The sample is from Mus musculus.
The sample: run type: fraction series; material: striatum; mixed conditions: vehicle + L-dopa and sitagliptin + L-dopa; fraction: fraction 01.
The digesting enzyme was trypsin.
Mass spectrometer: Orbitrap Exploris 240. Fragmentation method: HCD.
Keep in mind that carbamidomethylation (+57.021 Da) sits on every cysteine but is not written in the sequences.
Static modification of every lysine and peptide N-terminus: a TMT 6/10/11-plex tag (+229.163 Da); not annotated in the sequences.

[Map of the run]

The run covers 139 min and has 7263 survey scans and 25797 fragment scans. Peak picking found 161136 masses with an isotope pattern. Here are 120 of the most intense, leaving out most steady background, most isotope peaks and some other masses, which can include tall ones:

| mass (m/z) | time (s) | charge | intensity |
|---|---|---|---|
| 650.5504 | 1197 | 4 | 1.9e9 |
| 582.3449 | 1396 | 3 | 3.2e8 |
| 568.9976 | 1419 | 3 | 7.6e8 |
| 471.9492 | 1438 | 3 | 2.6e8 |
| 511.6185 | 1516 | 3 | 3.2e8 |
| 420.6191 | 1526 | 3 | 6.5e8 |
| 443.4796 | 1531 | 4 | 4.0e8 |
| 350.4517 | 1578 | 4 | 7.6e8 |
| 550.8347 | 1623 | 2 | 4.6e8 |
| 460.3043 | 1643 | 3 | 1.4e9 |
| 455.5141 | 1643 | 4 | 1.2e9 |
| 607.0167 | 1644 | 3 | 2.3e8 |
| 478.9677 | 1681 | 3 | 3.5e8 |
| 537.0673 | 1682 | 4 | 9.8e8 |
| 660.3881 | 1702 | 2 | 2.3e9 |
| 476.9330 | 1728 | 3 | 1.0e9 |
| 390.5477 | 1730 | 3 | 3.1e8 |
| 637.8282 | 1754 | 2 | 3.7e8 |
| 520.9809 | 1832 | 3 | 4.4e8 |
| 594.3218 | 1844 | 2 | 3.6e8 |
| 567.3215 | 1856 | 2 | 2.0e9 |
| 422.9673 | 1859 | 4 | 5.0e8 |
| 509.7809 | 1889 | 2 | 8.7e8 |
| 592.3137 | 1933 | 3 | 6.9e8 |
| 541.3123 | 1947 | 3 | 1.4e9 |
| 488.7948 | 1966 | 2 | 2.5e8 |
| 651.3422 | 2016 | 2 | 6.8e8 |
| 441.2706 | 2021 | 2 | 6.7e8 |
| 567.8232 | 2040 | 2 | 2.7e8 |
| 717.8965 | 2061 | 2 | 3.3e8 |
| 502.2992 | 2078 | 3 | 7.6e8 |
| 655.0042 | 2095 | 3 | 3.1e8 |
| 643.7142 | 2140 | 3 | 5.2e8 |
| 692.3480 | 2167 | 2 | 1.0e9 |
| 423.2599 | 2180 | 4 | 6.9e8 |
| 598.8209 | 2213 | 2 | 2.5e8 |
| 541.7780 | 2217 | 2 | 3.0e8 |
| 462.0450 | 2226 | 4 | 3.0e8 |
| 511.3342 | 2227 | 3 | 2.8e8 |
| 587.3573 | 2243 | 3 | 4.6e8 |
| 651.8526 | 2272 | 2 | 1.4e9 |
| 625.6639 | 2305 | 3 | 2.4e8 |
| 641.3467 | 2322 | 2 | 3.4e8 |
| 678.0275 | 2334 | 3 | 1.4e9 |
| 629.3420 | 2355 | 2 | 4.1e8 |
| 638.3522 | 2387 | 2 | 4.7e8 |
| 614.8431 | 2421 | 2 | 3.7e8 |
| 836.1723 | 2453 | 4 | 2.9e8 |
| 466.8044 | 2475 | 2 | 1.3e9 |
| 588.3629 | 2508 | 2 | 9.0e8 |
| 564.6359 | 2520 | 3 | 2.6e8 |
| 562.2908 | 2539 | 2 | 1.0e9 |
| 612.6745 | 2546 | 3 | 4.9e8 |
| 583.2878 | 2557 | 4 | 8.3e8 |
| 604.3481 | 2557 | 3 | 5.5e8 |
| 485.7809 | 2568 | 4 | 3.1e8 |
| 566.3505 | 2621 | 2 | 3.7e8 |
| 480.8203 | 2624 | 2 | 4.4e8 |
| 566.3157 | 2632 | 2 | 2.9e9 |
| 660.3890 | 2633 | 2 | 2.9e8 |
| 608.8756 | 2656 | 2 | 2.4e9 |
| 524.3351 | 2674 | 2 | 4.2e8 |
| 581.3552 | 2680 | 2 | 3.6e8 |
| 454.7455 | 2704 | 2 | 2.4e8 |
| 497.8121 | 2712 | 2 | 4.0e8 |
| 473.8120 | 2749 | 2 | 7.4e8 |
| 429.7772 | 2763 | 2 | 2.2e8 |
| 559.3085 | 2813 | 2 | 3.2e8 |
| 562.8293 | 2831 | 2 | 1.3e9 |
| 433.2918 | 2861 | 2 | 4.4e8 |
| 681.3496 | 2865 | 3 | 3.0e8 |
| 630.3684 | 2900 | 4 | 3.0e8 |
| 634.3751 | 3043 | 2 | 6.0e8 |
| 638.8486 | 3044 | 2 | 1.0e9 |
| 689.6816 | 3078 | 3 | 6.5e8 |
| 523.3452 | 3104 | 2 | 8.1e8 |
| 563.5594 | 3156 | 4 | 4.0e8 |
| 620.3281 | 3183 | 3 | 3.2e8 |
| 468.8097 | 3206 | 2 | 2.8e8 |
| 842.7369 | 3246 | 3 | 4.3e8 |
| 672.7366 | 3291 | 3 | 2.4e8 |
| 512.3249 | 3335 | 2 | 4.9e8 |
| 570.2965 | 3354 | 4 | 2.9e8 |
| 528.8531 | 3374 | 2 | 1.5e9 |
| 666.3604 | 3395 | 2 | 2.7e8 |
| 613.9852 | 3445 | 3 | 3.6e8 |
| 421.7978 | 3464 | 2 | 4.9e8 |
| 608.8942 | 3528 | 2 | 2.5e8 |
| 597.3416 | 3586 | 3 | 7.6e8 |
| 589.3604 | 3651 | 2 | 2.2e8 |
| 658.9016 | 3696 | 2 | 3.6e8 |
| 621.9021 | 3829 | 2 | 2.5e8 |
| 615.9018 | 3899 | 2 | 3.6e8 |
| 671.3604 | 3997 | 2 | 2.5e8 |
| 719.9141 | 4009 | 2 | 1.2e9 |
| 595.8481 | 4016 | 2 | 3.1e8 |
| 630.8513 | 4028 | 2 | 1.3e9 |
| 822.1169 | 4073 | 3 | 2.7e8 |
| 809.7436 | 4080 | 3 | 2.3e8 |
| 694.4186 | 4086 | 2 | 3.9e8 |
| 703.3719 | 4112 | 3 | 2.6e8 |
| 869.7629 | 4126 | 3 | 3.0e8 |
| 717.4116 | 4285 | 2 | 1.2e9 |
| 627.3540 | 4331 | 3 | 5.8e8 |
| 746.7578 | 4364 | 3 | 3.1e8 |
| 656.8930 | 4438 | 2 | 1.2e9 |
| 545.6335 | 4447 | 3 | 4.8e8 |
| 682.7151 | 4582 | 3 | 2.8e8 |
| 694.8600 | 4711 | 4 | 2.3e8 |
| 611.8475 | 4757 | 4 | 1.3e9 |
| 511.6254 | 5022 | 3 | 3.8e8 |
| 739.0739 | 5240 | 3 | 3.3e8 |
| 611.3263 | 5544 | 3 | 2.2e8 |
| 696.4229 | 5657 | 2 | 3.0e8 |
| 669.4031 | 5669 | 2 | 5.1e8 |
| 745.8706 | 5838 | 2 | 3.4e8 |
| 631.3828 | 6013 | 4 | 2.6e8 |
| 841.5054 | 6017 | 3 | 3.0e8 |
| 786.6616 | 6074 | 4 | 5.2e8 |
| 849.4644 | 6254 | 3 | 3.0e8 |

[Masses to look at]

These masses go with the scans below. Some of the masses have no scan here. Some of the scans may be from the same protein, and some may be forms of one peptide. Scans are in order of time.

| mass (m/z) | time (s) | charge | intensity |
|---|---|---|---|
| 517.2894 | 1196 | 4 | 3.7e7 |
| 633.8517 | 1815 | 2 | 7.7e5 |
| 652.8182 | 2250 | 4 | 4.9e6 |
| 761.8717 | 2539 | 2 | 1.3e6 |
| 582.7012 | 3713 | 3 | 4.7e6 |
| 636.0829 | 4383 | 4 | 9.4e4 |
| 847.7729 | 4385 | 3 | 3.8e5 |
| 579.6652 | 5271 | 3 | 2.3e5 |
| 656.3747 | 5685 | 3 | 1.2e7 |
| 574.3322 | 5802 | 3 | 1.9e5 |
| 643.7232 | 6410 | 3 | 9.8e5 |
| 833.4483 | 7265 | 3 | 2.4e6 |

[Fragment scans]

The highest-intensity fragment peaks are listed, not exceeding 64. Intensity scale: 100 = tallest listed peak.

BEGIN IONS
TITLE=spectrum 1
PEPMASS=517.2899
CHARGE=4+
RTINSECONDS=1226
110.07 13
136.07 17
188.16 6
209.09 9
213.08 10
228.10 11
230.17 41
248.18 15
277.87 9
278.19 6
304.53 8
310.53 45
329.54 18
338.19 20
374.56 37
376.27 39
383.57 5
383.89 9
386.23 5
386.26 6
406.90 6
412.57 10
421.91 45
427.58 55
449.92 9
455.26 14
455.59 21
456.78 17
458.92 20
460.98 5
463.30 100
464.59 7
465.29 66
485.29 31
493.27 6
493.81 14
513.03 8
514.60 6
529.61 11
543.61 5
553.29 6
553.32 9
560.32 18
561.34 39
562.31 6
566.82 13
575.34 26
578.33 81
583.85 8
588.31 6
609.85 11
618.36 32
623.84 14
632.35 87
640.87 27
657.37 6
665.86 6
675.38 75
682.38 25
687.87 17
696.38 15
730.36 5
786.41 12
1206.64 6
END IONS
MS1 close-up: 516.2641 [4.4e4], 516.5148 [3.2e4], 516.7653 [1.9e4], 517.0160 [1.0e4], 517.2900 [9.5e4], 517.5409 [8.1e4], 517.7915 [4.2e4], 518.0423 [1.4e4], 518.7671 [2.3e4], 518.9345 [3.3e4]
Fragment ions: y1 (376.27), y2 (463.30), y3 (578.33), y4 (675.38), y4^2+ (338.19), b1 (386.26), b4^2+ (465.29), b4^3+ (310.53), b5^2+ (493.81), b5^3+ (329.54), b6^2+ (575.34), b6^3+ (383.89), b7^2+ (632.35), b7^3+ (421.91), b8^2+ (696.38), b8^3+ (464.59), y3-18 (560.32), y4-18 (657.37), y5-17 (786.41), b4-17^2+ (456.78), b5-17^2+ (485.29), b6-17^2+ (566.82), b7-17^2+ (623.84), b8-17^2+ (687.87), precursor-17^4+ (513.03), int. PD (213.08), Imm-Y (136.07), cleaved tag (230.17)
Putative peptide: RKADGYNQPDSK
How sure: secure

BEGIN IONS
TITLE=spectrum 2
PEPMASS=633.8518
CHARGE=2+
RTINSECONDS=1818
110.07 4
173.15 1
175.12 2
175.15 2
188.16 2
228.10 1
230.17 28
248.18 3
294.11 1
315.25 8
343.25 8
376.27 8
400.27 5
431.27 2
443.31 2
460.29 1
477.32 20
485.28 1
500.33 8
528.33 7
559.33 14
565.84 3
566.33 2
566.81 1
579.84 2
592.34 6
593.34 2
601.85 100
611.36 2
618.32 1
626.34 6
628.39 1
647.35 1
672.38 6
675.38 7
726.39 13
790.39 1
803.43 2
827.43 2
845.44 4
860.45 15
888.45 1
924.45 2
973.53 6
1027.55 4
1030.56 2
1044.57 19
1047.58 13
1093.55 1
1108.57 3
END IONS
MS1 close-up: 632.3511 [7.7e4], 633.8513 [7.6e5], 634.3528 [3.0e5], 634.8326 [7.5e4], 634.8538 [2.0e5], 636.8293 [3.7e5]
Fragment ions: y1 (376.27), y2 (477.32), y3 (592.34), y6 (924.45), b1 (343.25), b2 (400.27), b3 (528.33), b5 (790.39), y2-17 (460.29), y4-64 (675.38), y5-64 (803.43), y6-64 (860.45), b4-64 (611.36), b5-64 (726.39), b6-64 (827.43), a1 (315.25), a3 (500.33), precursor-64^2+ (601.85), cleaved tag (230.17)
Putative peptide: LGQM(ox)DTK
How sure: secure

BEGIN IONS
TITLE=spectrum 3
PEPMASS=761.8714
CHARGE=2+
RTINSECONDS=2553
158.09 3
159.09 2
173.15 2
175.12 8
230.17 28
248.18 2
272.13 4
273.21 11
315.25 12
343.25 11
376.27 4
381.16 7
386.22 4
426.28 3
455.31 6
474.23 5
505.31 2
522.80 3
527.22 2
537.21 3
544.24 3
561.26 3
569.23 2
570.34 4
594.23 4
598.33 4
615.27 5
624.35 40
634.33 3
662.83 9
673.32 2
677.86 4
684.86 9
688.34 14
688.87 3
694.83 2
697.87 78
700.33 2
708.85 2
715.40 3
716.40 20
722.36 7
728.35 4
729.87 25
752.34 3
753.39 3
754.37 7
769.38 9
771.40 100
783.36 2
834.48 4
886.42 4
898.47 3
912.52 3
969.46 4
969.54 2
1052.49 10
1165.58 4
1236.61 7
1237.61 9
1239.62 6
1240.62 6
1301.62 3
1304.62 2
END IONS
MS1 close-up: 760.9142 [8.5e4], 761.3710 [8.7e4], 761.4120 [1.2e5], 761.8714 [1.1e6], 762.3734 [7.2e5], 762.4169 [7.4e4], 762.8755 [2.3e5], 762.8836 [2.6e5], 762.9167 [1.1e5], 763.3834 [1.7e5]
Fragment ions: y1 (175.12), y4 (474.23), y5 (561.26), y7 (771.40), y8 (886.42), b1 (343.25), b4 (752.34), y1-17 (158.09), y2-17 (272.13), y5-17 (544.24), y7-18 (753.39), y7-17 (754.37), y9-64 (969.46), b2-64 (426.28), b4-64 (688.34), b6-64 (898.47), a1 (315.25), precursor-64^2+ (729.87), cleaved tag (230.17)
Putative peptide: LM(ox)M(ox)DPLSGQNR
How sure: secure

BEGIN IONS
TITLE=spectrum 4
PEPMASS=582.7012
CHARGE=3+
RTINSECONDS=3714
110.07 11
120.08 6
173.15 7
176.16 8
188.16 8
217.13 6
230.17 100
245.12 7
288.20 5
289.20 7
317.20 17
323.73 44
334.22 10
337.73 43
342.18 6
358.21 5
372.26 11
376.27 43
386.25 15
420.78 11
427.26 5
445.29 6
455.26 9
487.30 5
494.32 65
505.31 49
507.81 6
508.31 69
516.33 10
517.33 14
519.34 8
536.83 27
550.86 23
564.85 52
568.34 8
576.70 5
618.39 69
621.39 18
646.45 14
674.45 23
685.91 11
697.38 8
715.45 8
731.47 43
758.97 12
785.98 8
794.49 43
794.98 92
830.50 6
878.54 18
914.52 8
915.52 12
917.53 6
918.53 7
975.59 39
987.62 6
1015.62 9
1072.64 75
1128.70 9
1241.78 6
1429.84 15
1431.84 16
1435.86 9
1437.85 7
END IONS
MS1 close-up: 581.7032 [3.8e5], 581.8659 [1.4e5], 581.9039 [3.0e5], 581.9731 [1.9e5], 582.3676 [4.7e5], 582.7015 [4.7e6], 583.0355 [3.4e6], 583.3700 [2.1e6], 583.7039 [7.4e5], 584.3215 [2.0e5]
Fragment ions: y1 (376.27), y2 (505.31), y3 (618.39), y4 (731.47), y5 (878.54), y6 (975.59), y7 (1072.64), y7^2+ (536.83), y8^2+ (715.45), b1 (317.20), b2 (674.45), b2^2+ (337.73), b3^2+ (386.25), b5 (1015.62), b5^2+ (508.31), b6 (1128.70), b6^2+ (564.85), b7 (1241.78), b7^2+ (621.39), b8^2+ (685.91), y2-18 (487.30), a1 (289.20), a2 (646.45), a5 (987.62), precursor-18^3+ (576.70), int. PF-28 (217.13), int. PF (245.12), int. PPF (342.18), int. PFL (358.21), int. PPFL (455.26), int. PPFLL (568.34), int. PPFLLE (697.38), Imm-F (120.08), cleaved tag (230.17)
Putative peptide: SKPPFLLEK
How sure: secure

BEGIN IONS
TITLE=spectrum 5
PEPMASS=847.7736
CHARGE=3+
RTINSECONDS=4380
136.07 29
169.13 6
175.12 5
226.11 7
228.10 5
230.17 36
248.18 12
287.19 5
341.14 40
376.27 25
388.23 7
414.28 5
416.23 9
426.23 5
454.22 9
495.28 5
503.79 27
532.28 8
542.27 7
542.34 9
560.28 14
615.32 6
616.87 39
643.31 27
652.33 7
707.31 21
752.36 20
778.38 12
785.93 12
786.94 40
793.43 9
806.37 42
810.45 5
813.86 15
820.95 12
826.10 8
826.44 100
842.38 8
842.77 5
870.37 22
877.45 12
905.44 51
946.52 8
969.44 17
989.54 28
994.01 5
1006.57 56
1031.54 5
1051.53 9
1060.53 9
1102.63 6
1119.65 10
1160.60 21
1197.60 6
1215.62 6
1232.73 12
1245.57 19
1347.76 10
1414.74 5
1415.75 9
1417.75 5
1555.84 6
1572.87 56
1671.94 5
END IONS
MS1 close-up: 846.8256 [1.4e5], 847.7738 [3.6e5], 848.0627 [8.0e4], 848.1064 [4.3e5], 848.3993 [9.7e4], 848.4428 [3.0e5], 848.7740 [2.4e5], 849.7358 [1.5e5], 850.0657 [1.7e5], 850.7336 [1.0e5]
Fragment ions: y1 (376.27), y4 (810.45), y6 (1006.57), y6^2+ (503.79), y7 (1119.65), y8 (1232.73), y8^2+ (616.87), y9 (1347.76), y11 (1572.87), y11^2+ (786.94), y12 (1671.94), b1 (287.19), b2 (416.23), b4 (560.28), b5 (707.31), b6 (870.37), b7 (969.44), y4-17 (793.43), y6-17 (989.54), y6-17^2+ (495.28), y7-17 (1102.63), y11-17 (1555.84), b4-18 (542.27), b5-64 (643.31), b6-64 (806.37), b7-64 (905.44), b10-64 (1245.57), a2 (388.23), a4 (532.28), a6 (842.38), precursor-64^3+ (826.44), int. PQ (226.11), int. PQD (341.14), int. PQDL (454.22), Imm-Y (136.07), cleaved tag (230.17)
Putative peptide: GEGSM(ox)YVPQDLLPVYRDK
How sure: secure

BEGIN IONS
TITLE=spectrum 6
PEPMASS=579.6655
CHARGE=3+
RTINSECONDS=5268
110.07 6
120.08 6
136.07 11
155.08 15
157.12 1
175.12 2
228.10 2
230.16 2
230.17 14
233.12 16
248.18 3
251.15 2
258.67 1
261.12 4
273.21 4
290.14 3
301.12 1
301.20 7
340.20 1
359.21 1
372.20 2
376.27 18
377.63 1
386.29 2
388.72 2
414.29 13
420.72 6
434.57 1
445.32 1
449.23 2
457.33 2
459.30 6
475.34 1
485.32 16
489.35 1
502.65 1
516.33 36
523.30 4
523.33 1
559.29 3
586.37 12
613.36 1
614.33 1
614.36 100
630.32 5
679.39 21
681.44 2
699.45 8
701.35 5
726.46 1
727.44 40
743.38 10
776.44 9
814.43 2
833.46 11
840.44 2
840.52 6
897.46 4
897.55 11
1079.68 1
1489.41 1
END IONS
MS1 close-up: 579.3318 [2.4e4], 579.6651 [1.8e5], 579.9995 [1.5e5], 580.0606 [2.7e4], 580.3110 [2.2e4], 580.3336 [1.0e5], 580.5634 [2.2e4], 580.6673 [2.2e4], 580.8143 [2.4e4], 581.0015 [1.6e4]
Fragment ions: y1 (376.27), y2 (523.30), y4 (743.38), y4^2+ (372.20), y5 (840.44), y5^2+ (420.72), y6 (897.46), y6^2+ (449.23), b1 (301.20), b2 (414.29), b3 (485.32), b4 (614.36), b5 (727.44), b6 (840.52), b7 (897.55), y2-64 (459.30), y3-64 (516.33), y4-64 (679.39), y4-64^2+ (340.20), y5-64 (776.44), y5-64^2+ (388.72), y6-64 (833.46), a1 (273.21), a2 (386.29), a3 (457.33), a4 (586.37), a5 (699.45), int. GP (155.08), int. PY-28 (233.12), int. PY (261.12), Imm-Y (136.07), cleaved tag (230.17)
Putative peptide: ALAEILGPYGM(ox)K
How sure: secure

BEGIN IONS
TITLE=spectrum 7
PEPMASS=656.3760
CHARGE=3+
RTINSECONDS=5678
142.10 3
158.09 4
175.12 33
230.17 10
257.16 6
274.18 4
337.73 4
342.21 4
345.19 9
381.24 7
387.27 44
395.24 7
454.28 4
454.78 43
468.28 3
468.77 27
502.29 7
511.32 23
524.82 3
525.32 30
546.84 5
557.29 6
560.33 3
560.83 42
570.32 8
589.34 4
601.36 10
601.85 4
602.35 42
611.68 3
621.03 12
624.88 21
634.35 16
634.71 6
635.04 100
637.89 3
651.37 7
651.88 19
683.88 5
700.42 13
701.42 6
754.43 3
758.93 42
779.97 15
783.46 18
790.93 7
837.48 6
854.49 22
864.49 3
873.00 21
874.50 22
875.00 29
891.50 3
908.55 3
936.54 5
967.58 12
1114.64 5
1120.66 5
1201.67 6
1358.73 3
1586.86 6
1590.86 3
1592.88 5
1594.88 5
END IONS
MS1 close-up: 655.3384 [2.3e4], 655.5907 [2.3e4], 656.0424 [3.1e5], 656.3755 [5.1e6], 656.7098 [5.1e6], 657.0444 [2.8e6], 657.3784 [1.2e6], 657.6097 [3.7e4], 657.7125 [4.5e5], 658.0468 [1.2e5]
Fragment ions: y1 (175.12), y2 (274.18), y3 (387.27), y4 (502.29), y5 (601.36), y6 (700.42), b1 (345.19), b3^2+ (395.24), b4 (936.54), b4^2+ (468.77), b5^2+ (525.32), b6 (1120.66), b6^2+ (560.83), b7^2+ (634.35), b8^2+ (683.88), b10^2+ (790.93), y1-17 (158.09), y2-17 (257.16), y7-64 (783.46), y8-64 (854.49), y9-64 (967.58), y10-64 (1114.64), y11-64 (1201.67), a4 (908.55), precursor-64^3+ (635.04), cleaved tag (230.17)
Putative peptide: DKSFLAM(ox)VVDIVR
How sure: secure

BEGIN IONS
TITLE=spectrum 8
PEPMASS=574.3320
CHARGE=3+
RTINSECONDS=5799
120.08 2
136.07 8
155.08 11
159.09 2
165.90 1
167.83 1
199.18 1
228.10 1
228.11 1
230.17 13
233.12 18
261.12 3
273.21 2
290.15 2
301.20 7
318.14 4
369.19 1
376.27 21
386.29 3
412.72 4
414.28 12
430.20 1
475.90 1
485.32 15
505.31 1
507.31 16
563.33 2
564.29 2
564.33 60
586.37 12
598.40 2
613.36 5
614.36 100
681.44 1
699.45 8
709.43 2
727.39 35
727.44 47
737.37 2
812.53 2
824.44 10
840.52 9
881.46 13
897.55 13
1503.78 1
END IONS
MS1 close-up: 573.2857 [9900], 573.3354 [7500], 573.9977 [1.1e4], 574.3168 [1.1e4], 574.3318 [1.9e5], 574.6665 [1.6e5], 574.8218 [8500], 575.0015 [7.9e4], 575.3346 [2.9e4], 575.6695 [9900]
Relative to scan 6, this peptide measures about 16.00 Da lighter. Shared peaks include that scan's b1, b2, b3, b4, b5, b6, b7 and y1. Shifted by that mass, divided by the ion's charge: scan 6's y2 to 507.31, y4 to 727.39, y5 to 824.44, y5^2+ to 412.72, y6 to 881.46.
Fragment ions: y1 (376.27), y2 (507.31), y3 (564.33), y4 (727.39), y5 (824.44), y5^2+ (412.72), y6 (881.46), b1 (301.20), b2 (414.28), b3 (485.32), b4 (614.36), b5 (727.44), b6 (840.52), b7 (897.55), b5-18 (709.43), a1 (273.21), a2 (386.29), a4 (586.37), a5 (699.45), a6 (812.53), int. GP (155.08), int. PY-28 (233.12), int. PY (261.12), int. GPY (318.14), Imm-Y (136.07), cleaved tag (230.17)
Putative peptide: ALAEILGPYGMK
How sure: secure

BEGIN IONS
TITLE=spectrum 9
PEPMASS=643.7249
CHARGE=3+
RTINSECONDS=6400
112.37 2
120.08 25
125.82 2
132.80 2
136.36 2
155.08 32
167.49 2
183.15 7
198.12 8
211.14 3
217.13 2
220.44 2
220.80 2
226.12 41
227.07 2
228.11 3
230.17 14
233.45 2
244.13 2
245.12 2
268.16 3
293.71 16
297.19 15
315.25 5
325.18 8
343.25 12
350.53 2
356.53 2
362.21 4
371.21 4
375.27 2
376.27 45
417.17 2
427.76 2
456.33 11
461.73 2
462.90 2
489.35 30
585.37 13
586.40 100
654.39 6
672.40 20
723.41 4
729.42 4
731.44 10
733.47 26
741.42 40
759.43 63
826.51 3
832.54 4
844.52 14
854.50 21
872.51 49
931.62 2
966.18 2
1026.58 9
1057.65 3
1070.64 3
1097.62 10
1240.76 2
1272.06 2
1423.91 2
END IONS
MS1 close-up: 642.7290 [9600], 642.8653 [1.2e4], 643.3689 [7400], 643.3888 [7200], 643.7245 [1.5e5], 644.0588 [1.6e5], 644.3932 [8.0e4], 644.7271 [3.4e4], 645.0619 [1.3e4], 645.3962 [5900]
Fragment ions: y1 (376.27), y2 (489.35), y3 (586.40), y3^2+ (293.71), y4 (733.47), y5 (832.54), y8 (1057.65), b1 (343.25), b2 (456.33), b3 (585.37), b4 (672.40), b5 (759.43), b6 (872.51), b8 (1026.58), b9 (1097.62), b4-18 (654.39), b5-18 (741.42), b6-18 (854.50), a1 (315.25), a5 (731.44), a6 (844.52), int. PG (155.08), int. LP-28 (183.15), int. LP (211.14), int. FP-28 (217.13), int. PGA (226.12), int. FP (245.12), int. LPG (268.16), int. PGAV (325.18), Imm-F (120.08), cleaved tag (230.17)
Putative peptide: ILESSLPGAVFPLK
How sure: secure

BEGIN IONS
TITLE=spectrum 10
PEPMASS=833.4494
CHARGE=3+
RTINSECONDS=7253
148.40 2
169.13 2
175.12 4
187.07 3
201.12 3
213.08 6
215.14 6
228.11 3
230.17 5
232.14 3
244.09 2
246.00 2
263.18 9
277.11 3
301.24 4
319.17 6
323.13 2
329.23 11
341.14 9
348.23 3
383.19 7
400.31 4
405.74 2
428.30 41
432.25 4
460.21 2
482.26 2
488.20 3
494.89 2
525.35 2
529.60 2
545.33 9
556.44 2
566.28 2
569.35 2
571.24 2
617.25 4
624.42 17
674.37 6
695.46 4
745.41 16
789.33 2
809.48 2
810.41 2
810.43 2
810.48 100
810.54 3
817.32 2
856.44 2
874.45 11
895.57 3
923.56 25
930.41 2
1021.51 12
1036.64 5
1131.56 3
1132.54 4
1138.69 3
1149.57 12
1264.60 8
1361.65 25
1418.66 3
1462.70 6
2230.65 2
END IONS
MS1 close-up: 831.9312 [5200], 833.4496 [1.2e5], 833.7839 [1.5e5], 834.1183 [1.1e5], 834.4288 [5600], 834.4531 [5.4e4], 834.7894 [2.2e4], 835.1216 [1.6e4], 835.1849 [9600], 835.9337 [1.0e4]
Fragment ions: y1 (175.12), y2 (232.14), y3 (319.17), y4 (432.25), y5 (545.33), y6 (674.37), y7 (745.41), y8 (874.45), y9 (1021.51), y10 (1149.57), y11 (1264.60), y12 (1361.65), y13 (1462.70), b1 (329.23), b2 (428.30), b3 (525.35), b4 (624.42), b5 (695.46), b6 (810.48), b7 (923.56), b8 (1036.64), y8-18 (856.44), y10-18 (1131.56), y10-17 (1132.54), y10-18^2+ (566.28), a1 (301.24), a2 (400.31), a7 (895.57), int. AD (187.07), int. LS (201.12), int. PN(deam) (213.08), int. IT (215.14), int. N(deam)Q (244.09), int. FE (277.11), int. PN(deam)Q (341.14), int. PVAD (383.19), int. PN(deam)QF (488.20), int. PN(deam)QFE (617.25), cleaved tag (230.17)
Putative peptide: VVPVADIITPN(deam)QFEAELLSGR
How sure: secure

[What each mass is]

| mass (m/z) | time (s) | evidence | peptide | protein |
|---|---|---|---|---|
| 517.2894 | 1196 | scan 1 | RKADGYNQPDSK | Hnrnpr |
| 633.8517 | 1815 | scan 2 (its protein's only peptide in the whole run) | LGQM(ox)DTK | Sec14l1 (rests on one peptide) |
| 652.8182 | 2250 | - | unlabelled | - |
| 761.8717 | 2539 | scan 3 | LM(ox)M(ox)DPLSGQNR | Hnrnpr |
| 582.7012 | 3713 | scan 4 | SKPPFLLEK | Nckap1l |
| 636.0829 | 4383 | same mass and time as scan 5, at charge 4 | GEGSM(ox)YVPQDLLPVYRDK | Pdxk |
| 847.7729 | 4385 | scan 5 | GEGSM(ox)YVPQDLLPVYRDK | Pdxk |
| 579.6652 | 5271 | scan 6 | ALAEILGPYGM(ox)K | Nckap1l |
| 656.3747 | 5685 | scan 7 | DKSFLAM(ox)VVDIVR | Pdxk |
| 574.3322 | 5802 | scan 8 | ALAEILGPYGMK | Nckap1l |
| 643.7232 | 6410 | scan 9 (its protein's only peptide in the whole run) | ILESSLPGAVFPLK | Pcdhb14 (rests on one peptide) |
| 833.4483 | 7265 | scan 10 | VVPVADIITPN(deam)QFEAELLSGR | Pdxk |

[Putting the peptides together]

- Scans 1 and 3: 2 peptides of Heterogeneous nuclear ribonucleoprotein Q (Hnrnpr, Q8VHM5). These scans cover residues 196-206 and 572-583 of its 632 residues.
- Scans 4, 6 and 8: 2 peptides of Nck-associated protein 1-like (Nckap1l, Q8K1X4). These scans cover residues 41-49 and 839-850 of its 1134 residues.
- Scans 5, 7 and 10: 3 peptides of Pyridoxal kinase (Pdxk, Q8K183). These scans cover residues 87-99 and 122-160 of its 312 residues.